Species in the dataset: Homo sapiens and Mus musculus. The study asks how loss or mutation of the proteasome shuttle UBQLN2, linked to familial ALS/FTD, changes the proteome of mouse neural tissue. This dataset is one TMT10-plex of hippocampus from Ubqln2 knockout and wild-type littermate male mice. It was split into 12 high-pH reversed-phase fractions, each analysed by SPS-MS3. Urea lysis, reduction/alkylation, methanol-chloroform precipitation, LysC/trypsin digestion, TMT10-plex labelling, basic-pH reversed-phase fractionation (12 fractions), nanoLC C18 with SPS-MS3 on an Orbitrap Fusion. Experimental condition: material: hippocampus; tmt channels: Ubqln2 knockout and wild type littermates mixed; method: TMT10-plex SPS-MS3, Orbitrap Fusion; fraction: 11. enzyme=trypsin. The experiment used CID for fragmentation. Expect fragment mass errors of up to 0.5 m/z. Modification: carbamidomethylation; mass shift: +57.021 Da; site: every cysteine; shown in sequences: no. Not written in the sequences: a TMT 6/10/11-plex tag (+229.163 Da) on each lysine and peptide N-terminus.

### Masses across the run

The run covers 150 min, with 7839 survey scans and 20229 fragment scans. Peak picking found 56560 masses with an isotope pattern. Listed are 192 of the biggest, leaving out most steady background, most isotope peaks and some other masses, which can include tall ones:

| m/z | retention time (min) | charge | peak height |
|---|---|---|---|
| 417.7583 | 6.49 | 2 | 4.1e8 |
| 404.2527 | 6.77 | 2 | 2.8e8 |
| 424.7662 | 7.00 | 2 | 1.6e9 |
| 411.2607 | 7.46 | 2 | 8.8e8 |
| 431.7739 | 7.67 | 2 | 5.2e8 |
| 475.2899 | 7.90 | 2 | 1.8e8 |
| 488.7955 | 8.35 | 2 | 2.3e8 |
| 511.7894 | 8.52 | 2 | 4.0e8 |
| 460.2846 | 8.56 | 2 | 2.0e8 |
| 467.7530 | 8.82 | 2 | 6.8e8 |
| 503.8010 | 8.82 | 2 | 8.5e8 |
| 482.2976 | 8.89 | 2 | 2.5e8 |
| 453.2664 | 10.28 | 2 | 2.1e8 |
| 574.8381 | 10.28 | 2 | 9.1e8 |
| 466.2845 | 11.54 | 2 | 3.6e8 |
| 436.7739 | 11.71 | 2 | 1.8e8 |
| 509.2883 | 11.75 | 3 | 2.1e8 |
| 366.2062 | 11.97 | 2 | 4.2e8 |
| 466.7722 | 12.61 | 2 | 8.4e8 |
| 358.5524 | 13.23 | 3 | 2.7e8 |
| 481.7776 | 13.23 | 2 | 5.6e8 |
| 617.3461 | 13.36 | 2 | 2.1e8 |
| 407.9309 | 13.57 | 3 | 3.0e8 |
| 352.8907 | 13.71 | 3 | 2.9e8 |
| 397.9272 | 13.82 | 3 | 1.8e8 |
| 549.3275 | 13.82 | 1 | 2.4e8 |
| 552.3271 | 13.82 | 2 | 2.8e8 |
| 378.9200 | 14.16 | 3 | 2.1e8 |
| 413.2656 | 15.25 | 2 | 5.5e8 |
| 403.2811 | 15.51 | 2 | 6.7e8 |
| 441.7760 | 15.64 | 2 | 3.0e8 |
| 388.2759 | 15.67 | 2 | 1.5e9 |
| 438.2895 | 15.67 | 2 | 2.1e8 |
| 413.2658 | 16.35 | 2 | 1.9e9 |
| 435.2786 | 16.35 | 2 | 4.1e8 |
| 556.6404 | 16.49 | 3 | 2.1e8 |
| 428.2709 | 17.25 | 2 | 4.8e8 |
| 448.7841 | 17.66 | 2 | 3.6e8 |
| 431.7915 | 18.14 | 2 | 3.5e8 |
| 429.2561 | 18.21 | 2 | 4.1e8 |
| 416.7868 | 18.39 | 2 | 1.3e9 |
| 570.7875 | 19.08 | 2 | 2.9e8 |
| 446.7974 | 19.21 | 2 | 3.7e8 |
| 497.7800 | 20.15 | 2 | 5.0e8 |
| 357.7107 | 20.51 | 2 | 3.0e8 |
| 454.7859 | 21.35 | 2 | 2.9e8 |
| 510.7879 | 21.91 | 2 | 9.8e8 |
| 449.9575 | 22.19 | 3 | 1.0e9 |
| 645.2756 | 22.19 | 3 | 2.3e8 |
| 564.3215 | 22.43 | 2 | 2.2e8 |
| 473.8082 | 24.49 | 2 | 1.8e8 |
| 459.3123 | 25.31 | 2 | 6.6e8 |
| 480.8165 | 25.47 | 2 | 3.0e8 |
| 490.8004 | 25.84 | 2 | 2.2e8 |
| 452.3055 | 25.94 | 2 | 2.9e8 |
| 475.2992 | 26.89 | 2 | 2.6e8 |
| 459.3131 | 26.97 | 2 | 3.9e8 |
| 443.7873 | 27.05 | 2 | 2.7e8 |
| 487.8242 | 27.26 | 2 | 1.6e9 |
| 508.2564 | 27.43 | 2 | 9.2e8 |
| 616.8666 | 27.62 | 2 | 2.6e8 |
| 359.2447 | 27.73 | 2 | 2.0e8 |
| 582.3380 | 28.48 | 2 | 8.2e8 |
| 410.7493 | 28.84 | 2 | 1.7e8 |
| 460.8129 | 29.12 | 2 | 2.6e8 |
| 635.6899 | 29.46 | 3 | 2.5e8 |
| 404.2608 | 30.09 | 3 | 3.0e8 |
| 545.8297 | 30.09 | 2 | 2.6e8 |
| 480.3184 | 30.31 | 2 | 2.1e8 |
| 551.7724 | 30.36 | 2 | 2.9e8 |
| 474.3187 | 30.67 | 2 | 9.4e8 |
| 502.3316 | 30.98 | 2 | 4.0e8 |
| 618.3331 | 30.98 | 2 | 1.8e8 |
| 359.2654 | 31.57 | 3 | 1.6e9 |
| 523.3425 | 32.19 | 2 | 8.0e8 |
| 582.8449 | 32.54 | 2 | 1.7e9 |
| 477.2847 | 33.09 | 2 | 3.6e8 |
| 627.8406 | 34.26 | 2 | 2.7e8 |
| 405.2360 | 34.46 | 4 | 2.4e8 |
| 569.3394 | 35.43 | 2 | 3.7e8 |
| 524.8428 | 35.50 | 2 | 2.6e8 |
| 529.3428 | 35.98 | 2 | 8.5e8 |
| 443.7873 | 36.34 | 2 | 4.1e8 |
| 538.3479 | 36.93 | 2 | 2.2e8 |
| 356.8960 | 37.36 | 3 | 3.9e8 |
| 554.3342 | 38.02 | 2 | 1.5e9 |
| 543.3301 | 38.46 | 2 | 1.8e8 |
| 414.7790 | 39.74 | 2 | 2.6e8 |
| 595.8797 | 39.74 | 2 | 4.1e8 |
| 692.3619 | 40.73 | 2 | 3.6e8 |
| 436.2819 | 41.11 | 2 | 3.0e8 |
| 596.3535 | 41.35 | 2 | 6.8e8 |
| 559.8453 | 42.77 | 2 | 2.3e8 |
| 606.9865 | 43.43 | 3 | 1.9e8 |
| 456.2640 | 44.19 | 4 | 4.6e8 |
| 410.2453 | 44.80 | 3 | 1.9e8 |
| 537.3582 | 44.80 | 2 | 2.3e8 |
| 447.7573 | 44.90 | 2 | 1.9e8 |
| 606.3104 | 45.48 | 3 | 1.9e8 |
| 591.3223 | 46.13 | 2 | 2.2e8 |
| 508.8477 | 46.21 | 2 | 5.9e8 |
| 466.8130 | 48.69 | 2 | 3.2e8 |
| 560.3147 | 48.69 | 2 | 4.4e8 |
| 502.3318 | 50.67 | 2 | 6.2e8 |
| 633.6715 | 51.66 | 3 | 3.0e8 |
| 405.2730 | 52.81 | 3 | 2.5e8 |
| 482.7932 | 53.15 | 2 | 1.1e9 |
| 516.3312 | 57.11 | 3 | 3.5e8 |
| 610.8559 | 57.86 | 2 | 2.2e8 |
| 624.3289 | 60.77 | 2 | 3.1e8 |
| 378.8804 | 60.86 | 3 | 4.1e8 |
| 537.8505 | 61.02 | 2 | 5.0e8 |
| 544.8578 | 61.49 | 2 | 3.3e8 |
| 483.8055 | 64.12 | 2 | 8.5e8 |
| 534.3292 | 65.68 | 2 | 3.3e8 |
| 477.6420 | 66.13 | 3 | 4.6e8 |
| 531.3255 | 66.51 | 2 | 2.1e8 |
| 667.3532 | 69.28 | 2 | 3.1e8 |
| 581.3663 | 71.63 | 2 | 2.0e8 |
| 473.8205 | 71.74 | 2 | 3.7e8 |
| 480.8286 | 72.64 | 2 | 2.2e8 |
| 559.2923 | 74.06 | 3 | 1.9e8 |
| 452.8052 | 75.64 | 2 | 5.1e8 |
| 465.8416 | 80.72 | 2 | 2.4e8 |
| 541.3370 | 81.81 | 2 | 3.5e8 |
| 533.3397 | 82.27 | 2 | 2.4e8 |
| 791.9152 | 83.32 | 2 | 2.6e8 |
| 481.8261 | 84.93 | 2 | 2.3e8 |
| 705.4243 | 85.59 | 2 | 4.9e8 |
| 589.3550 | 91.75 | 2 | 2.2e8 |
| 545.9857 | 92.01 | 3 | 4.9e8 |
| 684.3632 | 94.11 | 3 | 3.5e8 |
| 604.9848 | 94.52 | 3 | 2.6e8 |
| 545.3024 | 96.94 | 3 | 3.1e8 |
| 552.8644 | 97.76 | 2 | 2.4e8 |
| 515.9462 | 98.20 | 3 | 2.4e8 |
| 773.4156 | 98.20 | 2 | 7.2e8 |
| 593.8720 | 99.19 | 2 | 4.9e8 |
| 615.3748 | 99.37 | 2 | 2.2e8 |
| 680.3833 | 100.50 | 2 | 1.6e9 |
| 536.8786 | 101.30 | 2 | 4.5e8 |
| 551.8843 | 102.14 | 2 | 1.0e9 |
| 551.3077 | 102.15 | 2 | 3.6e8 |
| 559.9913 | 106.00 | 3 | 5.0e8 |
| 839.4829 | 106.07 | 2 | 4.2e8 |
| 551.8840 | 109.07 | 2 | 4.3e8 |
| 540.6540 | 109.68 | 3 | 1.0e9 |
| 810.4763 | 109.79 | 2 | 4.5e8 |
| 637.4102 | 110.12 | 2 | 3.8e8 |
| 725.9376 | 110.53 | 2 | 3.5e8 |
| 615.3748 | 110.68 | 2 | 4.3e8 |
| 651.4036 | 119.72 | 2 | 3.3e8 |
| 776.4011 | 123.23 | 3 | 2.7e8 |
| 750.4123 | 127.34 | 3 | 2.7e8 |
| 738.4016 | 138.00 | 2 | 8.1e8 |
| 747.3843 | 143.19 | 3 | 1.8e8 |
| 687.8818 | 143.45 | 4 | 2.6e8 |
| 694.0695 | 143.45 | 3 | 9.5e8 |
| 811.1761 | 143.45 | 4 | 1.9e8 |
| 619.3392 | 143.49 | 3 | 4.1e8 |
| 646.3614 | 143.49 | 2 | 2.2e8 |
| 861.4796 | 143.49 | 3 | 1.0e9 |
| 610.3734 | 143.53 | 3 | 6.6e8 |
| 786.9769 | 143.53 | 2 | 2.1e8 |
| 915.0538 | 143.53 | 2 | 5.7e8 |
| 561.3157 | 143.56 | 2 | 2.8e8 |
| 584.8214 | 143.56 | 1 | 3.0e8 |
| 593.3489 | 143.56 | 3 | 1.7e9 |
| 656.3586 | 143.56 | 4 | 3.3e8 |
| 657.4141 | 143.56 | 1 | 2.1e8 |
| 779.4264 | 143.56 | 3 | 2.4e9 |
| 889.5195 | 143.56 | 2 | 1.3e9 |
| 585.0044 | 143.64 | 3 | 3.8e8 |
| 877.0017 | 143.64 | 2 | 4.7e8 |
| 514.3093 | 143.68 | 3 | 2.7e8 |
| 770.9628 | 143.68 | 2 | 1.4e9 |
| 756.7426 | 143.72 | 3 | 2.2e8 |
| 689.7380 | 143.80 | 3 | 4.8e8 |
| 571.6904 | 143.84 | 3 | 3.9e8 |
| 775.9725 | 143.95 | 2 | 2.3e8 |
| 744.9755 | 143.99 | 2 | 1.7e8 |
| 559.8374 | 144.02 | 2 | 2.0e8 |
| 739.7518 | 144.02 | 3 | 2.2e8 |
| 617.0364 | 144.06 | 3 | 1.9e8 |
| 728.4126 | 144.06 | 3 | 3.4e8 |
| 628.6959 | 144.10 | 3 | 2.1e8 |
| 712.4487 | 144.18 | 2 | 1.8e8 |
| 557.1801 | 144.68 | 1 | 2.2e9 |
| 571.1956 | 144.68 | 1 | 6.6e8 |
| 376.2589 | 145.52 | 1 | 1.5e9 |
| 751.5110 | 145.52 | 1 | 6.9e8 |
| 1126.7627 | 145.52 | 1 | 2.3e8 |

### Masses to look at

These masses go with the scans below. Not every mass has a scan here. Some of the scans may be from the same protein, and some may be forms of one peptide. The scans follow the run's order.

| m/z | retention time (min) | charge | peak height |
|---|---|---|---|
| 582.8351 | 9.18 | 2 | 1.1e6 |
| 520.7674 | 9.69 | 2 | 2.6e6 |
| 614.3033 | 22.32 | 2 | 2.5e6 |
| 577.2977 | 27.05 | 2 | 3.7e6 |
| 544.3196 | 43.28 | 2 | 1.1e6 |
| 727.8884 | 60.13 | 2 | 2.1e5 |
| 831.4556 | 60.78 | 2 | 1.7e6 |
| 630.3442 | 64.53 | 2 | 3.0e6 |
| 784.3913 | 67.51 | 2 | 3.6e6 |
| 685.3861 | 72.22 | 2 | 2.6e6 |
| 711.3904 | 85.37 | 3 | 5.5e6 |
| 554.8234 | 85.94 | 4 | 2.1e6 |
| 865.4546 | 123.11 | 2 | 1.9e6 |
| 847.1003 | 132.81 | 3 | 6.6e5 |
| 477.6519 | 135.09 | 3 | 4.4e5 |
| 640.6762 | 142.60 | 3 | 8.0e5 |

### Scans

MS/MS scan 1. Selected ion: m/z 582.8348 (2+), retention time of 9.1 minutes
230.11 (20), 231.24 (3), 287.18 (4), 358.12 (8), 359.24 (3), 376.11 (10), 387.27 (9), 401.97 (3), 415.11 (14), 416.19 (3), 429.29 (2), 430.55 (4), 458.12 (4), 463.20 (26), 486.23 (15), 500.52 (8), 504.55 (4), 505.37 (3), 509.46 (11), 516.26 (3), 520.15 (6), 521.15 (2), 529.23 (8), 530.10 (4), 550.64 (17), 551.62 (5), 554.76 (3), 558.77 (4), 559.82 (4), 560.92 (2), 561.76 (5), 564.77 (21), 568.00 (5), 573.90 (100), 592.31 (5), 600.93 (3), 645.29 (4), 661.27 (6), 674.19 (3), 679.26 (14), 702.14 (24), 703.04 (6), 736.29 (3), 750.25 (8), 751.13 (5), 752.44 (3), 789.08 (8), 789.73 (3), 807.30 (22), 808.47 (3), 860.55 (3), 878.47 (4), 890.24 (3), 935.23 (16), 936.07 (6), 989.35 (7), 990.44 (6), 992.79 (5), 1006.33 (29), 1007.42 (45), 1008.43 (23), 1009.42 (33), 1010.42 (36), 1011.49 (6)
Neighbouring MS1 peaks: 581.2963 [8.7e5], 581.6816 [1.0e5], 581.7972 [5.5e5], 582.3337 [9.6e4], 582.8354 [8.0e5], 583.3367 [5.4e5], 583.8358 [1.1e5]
What it could be: {"GQASESK": "98%"}
Assignments:
287.18 b1
358.12 y1-18
359.24 y1-18 13C
376.11 y1
415.11 b2
416.19 b2 13C
458.12 a3
463.20 y2
486.23 b3
573.90 precursor-18^2+
592.31 y3
661.27 y4-18
674.19 a5
679.26 y4
702.14 b5
703.04 b5 13C
750.25 y5
878.47 y6

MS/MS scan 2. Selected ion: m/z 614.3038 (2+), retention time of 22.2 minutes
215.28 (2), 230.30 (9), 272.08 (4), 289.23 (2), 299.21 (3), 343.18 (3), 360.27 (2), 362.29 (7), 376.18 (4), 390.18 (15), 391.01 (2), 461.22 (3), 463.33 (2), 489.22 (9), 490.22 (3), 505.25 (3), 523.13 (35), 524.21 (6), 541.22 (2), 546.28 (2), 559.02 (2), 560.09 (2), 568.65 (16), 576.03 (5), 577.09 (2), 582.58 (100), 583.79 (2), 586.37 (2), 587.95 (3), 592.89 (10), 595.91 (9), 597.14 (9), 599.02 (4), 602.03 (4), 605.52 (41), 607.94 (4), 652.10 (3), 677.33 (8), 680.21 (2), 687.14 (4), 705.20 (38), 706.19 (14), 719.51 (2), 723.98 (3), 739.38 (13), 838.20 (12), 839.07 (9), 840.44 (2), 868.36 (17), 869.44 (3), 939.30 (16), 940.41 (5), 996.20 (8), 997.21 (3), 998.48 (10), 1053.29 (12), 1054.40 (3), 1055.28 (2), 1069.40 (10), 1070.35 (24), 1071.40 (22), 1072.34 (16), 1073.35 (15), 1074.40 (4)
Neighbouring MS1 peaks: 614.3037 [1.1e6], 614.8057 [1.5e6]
What it could be: {"CVSEYAGGR": "99%"}
Assignments:
272.08 y3-17
289.23 y3
343.18 y4-17
360.27 y4
390.18 b1
391.01 b1 13C
461.22 a2
489.22 b2
490.22 b2 13C
523.13 y5
524.21 y5 13C
576.03 b3
577.09 b3 13C
605.52 precursor-18^2+
652.10 y6
687.14 b4-18
705.20 b4
706.19 b4 13C
739.38 y7
838.20 y8
868.36 b5
869.44 b5 13C
939.30 b6
940.41 b6 13C
996.20 b7
997.21 b7 13C
1053.29 b8
1054.40 b8 13C

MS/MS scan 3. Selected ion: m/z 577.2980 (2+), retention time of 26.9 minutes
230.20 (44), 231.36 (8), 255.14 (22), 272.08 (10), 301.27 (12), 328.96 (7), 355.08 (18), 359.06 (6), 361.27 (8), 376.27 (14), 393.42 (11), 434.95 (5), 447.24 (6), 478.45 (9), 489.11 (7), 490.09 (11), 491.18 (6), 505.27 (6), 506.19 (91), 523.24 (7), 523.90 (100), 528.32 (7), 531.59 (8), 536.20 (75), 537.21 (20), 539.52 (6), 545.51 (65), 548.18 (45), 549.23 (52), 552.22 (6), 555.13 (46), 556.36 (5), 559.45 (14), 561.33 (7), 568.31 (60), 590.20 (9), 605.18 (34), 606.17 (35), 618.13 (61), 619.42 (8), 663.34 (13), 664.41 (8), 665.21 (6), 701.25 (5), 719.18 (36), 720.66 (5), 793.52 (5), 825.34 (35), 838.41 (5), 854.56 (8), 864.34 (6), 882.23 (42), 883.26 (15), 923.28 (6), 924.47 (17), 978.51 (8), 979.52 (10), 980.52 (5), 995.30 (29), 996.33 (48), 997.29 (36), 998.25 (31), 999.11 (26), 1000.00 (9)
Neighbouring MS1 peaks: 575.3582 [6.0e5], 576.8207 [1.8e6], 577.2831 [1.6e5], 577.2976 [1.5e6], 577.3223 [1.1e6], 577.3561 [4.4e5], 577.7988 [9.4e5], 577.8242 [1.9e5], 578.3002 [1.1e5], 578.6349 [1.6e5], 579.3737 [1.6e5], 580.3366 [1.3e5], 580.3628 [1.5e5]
What it could be: {"VCETYPR": "99%"}
Assignments:
272.08 y2
328.96 b1
434.95 y3
489.11 b2
536.20 y4
537.21 y4 13C
568.31 precursor-18^2+
590.20 a3
618.13 b3
701.25 b4-18
719.18 b4
825.34 y6
864.34 b5-18
882.23 b5
883.26 b5 13C

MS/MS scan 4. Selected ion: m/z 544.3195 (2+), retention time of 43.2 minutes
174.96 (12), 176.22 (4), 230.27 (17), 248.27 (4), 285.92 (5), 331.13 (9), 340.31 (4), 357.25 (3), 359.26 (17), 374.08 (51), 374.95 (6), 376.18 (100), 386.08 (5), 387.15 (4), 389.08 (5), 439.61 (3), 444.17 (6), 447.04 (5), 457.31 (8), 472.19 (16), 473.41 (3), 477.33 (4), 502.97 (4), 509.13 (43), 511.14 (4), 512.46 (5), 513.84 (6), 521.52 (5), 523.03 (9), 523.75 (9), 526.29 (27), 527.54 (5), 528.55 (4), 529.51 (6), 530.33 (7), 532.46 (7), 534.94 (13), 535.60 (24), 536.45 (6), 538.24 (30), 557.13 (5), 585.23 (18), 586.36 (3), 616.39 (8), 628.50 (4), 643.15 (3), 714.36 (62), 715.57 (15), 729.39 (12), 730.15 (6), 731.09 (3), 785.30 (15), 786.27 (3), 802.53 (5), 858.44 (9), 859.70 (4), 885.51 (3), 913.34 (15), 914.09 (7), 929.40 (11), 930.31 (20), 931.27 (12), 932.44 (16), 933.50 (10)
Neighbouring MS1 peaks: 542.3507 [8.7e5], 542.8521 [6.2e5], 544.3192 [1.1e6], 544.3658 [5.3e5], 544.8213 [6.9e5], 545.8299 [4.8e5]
What it could be: {"ELLEAQR": "95%"}
Assignments:
174.96 y1
331.13 a1
374.08 y3
374.95 y3 13C
444.17 a2
472.19 b2
585.23 b3
586.36 b3 13C
714.36 b4
729.39 y6
785.30 b5
786.27 b5 13C
913.34 b6

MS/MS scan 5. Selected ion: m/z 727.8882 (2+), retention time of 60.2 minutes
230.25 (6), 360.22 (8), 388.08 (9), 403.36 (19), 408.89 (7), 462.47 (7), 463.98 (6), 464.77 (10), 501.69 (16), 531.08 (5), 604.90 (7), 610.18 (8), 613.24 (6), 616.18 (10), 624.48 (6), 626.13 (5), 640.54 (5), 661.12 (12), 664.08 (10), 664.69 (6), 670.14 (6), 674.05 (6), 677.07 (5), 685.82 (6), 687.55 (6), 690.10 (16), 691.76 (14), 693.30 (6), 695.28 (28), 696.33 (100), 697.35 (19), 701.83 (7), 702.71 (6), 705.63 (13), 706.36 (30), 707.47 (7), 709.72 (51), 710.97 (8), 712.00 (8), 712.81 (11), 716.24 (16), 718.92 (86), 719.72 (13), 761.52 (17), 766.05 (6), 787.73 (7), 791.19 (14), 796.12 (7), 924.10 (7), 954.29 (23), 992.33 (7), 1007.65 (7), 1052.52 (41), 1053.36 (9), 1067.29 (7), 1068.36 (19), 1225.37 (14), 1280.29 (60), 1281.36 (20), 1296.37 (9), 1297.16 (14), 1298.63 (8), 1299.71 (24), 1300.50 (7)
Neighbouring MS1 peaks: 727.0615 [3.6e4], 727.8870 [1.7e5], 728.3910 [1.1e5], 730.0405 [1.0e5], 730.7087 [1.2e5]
What it could be: {"GTIYTSAEIDR": "98%"}
Assignments:
360.22 a2
388.08 b2
664.08 b4
690.10 y6
718.92 precursor-18^2+
791.19 y7
954.29 y8
1052.52 b8
1053.36 b8 13C
1067.29 y9
1280.29 b10
1281.36 b10 13C

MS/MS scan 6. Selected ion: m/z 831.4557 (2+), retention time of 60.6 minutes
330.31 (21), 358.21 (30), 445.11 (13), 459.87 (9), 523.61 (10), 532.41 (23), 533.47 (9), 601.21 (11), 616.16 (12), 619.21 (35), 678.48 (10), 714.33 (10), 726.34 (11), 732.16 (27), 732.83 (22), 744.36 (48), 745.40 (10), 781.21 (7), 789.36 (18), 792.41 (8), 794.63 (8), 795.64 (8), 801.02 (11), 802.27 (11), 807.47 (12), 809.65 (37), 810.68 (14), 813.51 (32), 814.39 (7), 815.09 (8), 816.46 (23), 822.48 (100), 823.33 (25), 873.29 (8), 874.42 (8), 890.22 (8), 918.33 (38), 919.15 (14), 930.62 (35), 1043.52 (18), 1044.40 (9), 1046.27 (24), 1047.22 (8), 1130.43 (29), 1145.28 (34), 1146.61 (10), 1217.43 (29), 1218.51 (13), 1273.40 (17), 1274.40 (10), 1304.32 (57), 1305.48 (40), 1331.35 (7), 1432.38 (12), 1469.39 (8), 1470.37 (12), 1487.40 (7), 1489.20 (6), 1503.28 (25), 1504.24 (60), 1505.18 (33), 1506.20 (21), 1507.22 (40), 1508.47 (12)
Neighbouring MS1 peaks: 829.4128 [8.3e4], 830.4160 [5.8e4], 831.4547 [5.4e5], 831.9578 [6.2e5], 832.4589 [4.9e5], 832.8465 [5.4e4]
What it could be: {"QSSSLGEQVQTLR": "99%"}
Assignments:
358.21 b1
445.11 b2
532.41 b3
533.47 b3 13C
601.21 b4-18
616.16 y5
619.21 b4
714.33 b5-18
726.34 y6-18
732.16 b5
744.36 y6
745.40 y6 13C
789.36 b6
822.48 precursor-18^2+
873.29 y7
890.22 a7
918.33 b7
919.15 b7 13C
930.62 y8
1043.52 y9
1044.40 y9 13C
1046.27 b8
1047.22 b8 13C
1130.43 y10
1145.28 b9
1217.43 y11
1218.51 y11 13C
1273.40 b10
1274.40 b10 13C
1304.32 y12
1305.48 y12 13C

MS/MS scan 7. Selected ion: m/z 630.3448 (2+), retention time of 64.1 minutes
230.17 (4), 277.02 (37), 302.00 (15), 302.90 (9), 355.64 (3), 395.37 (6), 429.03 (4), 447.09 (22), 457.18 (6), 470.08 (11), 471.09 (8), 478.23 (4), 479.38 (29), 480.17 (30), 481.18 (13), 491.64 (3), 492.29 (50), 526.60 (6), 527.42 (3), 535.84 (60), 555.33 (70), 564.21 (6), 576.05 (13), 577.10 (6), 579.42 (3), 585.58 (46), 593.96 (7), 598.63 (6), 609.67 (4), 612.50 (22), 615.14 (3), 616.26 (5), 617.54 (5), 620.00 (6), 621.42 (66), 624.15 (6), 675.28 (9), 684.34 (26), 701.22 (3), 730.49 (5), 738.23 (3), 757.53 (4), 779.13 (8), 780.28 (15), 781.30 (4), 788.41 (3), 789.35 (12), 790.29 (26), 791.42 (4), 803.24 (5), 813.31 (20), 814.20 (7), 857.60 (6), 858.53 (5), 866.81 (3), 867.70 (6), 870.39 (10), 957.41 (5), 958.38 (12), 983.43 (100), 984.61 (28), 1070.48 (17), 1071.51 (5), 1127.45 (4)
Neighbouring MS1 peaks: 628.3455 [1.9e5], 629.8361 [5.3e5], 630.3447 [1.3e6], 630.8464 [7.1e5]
What it could be: {"QVQVEGLSGN": "99%"}
Assignments:
277.02 y3
429.03 y5-18
447.09 y5
457.18 b2
576.05 y6
577.10 y6 13C
621.42 precursor-18^2+
675.28 y7
684.34 b4
803.24 y8
813.31 b5
814.20 b5 13C
870.39 b6
983.43 b7
984.61 b7 13C
1070.48 b8
1071.51 b8 13C
1127.45 b9

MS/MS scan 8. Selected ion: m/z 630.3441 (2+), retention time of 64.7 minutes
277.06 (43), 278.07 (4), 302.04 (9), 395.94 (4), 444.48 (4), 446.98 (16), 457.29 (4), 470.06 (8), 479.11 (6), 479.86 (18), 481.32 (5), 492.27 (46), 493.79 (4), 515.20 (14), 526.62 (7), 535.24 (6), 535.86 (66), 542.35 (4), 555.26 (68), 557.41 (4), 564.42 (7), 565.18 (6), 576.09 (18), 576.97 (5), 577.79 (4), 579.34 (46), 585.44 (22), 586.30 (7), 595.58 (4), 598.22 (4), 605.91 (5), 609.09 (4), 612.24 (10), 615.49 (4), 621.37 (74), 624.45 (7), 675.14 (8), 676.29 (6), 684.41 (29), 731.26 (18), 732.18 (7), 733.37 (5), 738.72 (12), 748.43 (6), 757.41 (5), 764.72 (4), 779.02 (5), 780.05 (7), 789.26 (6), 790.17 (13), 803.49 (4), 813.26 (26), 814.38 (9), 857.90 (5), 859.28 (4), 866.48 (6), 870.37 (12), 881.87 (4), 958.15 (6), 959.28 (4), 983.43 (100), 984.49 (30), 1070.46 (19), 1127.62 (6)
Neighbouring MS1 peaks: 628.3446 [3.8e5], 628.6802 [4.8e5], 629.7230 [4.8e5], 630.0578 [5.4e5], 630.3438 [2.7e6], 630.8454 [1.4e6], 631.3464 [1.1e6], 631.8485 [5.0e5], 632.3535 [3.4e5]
Same precursor as scan 7. Shared peaks include scan 7's b6, b7, b8, b9, y3, y5, y6 and y7.
What it could be: {"QVQVEGLSGN": "99%"}
Assignments:
277.06 y3
446.98 y5
457.29 b2
576.09 y6
576.97 y6 13C
585.44 b3
586.30 b3 13C
621.37 precursor-18^2+
675.14 y7
684.41 b4
813.26 b5
814.38 b5 13C
870.37 b6
983.43 b7
984.49 b7 13C
1070.46 b8
1127.62 b9

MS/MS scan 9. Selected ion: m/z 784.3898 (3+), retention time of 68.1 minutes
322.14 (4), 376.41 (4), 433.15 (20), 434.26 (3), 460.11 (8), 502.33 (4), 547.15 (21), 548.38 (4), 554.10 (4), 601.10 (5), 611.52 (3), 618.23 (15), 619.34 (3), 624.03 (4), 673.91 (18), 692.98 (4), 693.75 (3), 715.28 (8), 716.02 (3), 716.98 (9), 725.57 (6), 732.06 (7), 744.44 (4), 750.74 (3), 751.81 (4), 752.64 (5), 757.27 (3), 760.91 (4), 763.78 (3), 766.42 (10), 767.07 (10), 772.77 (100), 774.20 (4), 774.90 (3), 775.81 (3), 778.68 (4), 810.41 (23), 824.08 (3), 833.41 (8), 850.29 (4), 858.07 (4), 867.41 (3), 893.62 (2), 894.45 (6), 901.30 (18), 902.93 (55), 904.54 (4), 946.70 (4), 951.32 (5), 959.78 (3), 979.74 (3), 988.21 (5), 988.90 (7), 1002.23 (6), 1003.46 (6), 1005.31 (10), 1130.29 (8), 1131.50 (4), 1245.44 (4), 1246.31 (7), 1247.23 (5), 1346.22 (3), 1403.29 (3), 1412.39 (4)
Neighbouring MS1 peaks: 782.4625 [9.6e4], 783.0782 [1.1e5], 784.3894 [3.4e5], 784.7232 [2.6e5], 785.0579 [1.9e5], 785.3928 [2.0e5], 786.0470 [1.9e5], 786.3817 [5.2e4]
What it could be: {"TEPSAWTQDTGDTNANGK": "99%"}
Assignments:
433.15 y2
434.26 y2 13C
460.11 b2
547.15 y3
618.23 y4
619.34 y4 13C
673.91 b10^2+
715.28 b5
716.98 y12-18^2+
750.74 b12-18^2+
810.41 b13^2+
833.41 y6
867.41 b14^2+
901.30 b6
902.93 b15^2+
959.78 b16^2+
1005.31 y8
1245.44 b9

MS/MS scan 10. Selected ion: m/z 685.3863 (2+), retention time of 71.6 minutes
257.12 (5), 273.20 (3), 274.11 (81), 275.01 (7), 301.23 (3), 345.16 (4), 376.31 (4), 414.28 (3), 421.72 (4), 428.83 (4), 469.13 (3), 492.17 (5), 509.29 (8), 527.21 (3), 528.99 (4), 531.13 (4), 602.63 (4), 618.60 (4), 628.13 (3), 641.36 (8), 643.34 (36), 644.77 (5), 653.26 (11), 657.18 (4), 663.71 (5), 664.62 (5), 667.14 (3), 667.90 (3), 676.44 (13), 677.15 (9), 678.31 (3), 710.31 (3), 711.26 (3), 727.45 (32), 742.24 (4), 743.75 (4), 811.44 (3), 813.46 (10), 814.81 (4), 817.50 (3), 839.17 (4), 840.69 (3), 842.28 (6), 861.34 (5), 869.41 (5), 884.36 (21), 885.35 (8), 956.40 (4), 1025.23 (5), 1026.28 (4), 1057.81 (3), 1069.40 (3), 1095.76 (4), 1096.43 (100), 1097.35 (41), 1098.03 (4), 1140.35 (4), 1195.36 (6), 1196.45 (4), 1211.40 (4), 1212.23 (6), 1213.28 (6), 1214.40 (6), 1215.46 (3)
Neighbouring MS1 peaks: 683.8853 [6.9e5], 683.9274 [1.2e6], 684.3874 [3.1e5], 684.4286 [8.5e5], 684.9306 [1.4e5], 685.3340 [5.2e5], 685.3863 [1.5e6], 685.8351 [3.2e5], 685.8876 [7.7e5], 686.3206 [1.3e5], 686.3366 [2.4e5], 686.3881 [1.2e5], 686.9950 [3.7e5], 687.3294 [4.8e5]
What it could be: {"ALNDVAAPDVR": "99%"}
Assignments:
257.12 y2-17
273.20 a1
274.11 y2
301.23 b1
414.28 b2
469.13 y4-17
628.13 y6
643.34 b4
676.44 precursor-18^2+
677.15 precursor-17^2+
710.31 y7-17
727.45 y7
742.24 b5
813.46 b6
842.28 y8
884.36 b7
885.35 b7 13C
956.40 y9
1069.40 y10
1096.43 b9
1097.35 b9 13C

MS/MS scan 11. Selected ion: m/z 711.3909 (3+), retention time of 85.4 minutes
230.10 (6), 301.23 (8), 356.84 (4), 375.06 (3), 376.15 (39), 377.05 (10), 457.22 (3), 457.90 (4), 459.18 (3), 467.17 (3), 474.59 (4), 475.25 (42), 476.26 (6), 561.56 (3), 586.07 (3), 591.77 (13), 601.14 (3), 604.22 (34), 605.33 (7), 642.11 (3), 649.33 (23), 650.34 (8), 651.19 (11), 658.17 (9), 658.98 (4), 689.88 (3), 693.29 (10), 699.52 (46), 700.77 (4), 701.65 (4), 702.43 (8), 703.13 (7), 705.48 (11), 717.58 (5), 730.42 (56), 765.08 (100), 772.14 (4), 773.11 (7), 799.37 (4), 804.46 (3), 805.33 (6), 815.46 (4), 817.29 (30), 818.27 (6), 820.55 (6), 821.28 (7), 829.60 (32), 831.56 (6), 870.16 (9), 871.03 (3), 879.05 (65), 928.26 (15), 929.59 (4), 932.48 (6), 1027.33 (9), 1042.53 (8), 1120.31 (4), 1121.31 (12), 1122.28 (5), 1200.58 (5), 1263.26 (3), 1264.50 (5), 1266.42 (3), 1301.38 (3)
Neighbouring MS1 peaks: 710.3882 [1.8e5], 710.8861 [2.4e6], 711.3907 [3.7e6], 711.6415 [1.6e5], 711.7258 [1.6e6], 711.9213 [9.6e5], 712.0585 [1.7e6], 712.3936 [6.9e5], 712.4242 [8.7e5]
What it could be: {"DGQTVSPQSATNLEVK": "99%"}
Assignments:
376.15 y1
377.05 y1 13C
457.22 y2-18
475.25 y2
476.26 y2 13C
591.77 b10-18^2+
604.22 y3
605.33 y3 13C
649.33 y10-18^2+
651.19 b11^2+
658.17 y10^2+
693.29 y11-17^2+ or y11-18^2+
699.52 b12-18^2+
705.48 precursor-18^3+
730.42 b5
765.08 b13^2+
799.37 b6-18
817.29 b6
818.27 b6 13C
829.60 b14^2+
831.56 y5
870.16 b15-18^2+
879.05 b15^2+
932.48 y6
1042.53 b8

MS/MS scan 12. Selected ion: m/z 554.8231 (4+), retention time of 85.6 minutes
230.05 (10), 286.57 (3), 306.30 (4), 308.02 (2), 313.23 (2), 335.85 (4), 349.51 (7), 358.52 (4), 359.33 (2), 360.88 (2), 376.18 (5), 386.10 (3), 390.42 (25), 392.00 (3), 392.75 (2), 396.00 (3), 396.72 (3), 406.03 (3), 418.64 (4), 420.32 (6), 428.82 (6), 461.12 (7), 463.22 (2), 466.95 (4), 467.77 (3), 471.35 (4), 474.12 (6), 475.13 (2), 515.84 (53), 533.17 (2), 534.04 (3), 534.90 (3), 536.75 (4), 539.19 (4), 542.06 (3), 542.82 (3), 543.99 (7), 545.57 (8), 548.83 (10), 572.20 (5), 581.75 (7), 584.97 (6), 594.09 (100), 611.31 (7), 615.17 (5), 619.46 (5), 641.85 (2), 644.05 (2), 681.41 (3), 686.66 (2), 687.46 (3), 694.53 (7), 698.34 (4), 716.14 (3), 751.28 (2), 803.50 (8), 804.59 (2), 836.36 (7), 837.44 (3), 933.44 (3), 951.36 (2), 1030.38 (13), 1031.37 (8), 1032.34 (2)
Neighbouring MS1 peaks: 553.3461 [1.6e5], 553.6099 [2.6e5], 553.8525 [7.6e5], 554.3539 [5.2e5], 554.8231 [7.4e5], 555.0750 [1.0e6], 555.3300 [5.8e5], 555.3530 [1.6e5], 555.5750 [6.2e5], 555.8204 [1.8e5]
What it could be: {"EGQATLKPPPQHLWR": "99%"}
Assignments:
474.12 y3
475.13 y3 13C
515.84 y8^2+
594.09 b7^2+
615.17 b4
803.50 b11^2+
836.36 y6
837.44 y6 13C
933.44 y7
1030.38 y8
1031.37 y8 13C

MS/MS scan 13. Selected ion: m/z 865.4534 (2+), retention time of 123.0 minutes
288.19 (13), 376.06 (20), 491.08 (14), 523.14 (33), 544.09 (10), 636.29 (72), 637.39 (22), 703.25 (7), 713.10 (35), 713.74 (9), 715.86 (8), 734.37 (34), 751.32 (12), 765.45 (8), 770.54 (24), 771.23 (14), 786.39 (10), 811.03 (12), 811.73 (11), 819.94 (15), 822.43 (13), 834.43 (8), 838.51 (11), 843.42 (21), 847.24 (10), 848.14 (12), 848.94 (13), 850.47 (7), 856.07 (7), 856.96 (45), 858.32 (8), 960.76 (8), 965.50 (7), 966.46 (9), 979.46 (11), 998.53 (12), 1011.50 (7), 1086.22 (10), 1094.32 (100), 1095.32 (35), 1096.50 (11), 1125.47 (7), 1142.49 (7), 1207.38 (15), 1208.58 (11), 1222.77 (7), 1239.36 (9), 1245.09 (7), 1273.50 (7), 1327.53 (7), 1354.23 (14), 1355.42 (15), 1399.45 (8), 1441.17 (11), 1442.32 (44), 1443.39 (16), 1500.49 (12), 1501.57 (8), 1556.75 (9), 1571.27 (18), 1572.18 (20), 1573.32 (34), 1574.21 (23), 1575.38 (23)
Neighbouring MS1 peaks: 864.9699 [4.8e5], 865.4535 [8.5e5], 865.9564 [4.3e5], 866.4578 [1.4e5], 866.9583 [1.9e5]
What it could be: {"TCNCTLDIFK": "99%"}
Assignments:
376.06 y1
491.08 b2
523.14 y2
636.29 y3
637.39 y3 13C
751.32 y4
848.14 b5-18
965.50 y6
1094.32 b7
1095.32 b7 13C
1125.47 y7
1207.38 b8
1208.58 b8 13C
1239.36 y8
1399.45 y9

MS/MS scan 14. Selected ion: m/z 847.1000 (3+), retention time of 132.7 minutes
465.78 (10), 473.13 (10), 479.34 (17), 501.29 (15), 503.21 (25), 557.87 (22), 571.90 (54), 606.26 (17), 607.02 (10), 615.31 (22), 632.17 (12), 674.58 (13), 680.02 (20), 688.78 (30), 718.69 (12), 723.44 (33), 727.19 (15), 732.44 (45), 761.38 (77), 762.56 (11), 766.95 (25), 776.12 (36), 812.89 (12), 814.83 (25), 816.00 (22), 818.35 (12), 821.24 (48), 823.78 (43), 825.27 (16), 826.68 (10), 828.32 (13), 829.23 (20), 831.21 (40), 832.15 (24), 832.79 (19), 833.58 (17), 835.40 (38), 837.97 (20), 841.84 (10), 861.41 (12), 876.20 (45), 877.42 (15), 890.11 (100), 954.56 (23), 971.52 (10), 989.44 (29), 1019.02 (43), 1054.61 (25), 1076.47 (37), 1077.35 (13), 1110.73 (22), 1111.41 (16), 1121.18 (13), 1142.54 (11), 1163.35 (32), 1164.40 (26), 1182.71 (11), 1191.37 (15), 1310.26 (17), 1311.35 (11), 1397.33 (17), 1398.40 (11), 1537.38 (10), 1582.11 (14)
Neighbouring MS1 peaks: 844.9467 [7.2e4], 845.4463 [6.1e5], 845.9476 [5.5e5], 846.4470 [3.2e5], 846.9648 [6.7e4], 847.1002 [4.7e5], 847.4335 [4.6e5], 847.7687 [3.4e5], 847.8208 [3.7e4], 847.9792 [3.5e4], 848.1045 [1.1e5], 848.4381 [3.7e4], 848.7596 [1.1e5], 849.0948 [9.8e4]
What it could be: {"RDLLTEGQSFSSLDEEALGSR": "99%"}
Assignments:
479.34 b6^2+
501.29 b2
503.21 y5
571.90 b8^2+
615.31 b9^2+ or y6-17
632.17 y6
680.02 b10-18^2+
688.78 b10^2+
723.44 b11-18^2+
732.44 b11^2+
761.38 y7
762.56 y7 13C
766.95 b12-18^2+
776.12 b12^2+
828.32 b5
876.20 y8
890.11 b14^2+
954.56 b15^2+ or y18-18^2+
989.44 y9
1019.02 b16^2+
1054.61 b17^2+
1076.47 y10
1077.35 y10 13C
1142.54 b8
1163.35 y11
1164.40 y11 13C

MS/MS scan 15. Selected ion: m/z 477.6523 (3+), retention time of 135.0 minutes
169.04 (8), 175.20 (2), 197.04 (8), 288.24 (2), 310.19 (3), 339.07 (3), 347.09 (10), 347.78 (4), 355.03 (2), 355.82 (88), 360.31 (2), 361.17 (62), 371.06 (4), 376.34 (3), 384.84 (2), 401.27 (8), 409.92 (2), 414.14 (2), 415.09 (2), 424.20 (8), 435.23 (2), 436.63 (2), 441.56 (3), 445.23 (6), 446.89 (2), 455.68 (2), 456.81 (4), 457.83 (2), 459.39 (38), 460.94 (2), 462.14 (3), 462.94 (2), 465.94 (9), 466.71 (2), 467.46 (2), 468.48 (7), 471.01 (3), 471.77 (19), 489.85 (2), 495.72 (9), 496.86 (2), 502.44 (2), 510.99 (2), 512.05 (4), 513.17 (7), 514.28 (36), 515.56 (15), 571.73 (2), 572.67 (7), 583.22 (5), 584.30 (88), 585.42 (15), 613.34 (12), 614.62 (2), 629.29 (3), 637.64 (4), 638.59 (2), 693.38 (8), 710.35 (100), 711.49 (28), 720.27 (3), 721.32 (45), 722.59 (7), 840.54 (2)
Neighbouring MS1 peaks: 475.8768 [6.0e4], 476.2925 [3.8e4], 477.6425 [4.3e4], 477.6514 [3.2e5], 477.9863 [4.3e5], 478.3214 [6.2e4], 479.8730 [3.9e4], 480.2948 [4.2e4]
What it could be: {"LAVAHPVLLLR": "99%"}
Assignments:
175.20 y1
347.09 y6-17^2+ or y6-18^2+
355.82 y6^2+
361.17 b5^2+
401.27 y3
409.92 b6^2+
424.20 y7^2+
459.39 b7^2+
471.77 precursor-18^3+
513.17 b3
514.28 y4
515.56 b8^2+
584.30 b4
585.42 b4 13C
613.34 y5
710.35 y6
711.49 y6 13C
721.32 b5

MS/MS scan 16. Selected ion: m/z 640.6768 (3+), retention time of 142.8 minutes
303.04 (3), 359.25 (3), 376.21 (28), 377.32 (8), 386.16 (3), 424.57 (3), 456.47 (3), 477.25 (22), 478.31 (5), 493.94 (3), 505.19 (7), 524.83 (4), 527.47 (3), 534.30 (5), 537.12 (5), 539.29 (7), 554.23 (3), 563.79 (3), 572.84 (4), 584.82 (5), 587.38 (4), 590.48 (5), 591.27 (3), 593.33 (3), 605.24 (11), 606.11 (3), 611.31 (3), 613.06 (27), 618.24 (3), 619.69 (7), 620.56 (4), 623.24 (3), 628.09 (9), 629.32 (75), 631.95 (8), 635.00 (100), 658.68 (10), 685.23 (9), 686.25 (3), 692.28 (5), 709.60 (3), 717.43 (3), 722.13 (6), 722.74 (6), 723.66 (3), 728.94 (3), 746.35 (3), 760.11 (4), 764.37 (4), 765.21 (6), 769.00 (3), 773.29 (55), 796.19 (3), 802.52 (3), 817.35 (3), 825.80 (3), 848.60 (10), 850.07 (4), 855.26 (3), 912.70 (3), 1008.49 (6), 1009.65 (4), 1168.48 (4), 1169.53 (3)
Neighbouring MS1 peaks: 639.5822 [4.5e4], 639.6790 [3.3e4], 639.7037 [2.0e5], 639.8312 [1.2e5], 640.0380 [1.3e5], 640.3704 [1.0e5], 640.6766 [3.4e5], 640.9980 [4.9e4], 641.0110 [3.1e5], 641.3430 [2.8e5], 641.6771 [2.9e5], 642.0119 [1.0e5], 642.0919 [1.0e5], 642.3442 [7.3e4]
What it could be: {"LTQLYCCFQTK": "99%"}
Assignments:
376.21 y1
377.32 y1 13C
477.25 y2
478.31 y2 13C
584.82 b7^2+
605.24 y3
606.11 y3 13C
618.24 y7^2+
635.00 precursor-18^3+
658.68 b8^2+
685.23 b4
686.25 b4 13C
773.29 b10^2+
848.60 b5
1008.49 b6
1009.65 b6 13C
1168.48 b7
1169.53 b7 13C

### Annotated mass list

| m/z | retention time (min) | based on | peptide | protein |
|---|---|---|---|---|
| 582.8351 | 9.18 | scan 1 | GQASESK | Ints1 |
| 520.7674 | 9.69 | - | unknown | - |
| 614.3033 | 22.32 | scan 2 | CVSEYAGGR | Pde4a |
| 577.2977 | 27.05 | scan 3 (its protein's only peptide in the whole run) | VCETYPR | Mtmr6 (rests on one peptide) |
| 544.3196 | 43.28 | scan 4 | ELLEAQR | Crocc |
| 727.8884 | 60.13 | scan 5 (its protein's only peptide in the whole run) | GTIYTSAEIDR | Fat4 (rests on one peptide) |
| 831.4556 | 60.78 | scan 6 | QSSSLGEQVQTLR | Crocc |
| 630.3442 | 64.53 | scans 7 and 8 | QVQVEGLSGN | Gria2 |
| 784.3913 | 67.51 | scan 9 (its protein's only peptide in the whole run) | TEPSAWTQDTGDTNANGK | Mtdh (rests on one peptide) |
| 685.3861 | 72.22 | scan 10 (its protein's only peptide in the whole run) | ALNDVAAPDVR | OPCML (rests on one peptide) |
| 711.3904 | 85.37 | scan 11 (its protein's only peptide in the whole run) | DGQTVSPQSATNLEVK | Slc4a8 (rests on one peptide) |
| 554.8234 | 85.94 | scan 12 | EGQATLKPPPQHLWR | Pde4a |
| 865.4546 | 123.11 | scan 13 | TCNCTLDIFK | Arfgef1 |
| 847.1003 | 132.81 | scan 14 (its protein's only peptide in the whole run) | RDLLTEGQSFSSLDEEALGSR | Pip5k1b (rests on one peptide) |
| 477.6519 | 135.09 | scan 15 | LAVAHPVLLLR | Ints1 |
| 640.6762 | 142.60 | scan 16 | LTQLYCCFQTK | Prkce |

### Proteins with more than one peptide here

- Scans 1 and 15: 2 peptides of Integrator complex subunit 1 (Ints1, Q6P4S8). These scans cover residues 34-40 and 1874-1884 of its 2195 residues.
- Scans 2 and 12: 2 peptides of 3',5'-cyclic-AMP phosphodiesterase 4A (Pde4a, O89084). These scans cover residues 21-35 and 367-375 of its 844 residues.
- Scans 4 and 6: 2 peptides of Rootletin (Crocc, Q8CJ40). These scans cover residues 1177-1183 and 1776-1788 of its 2009 residues.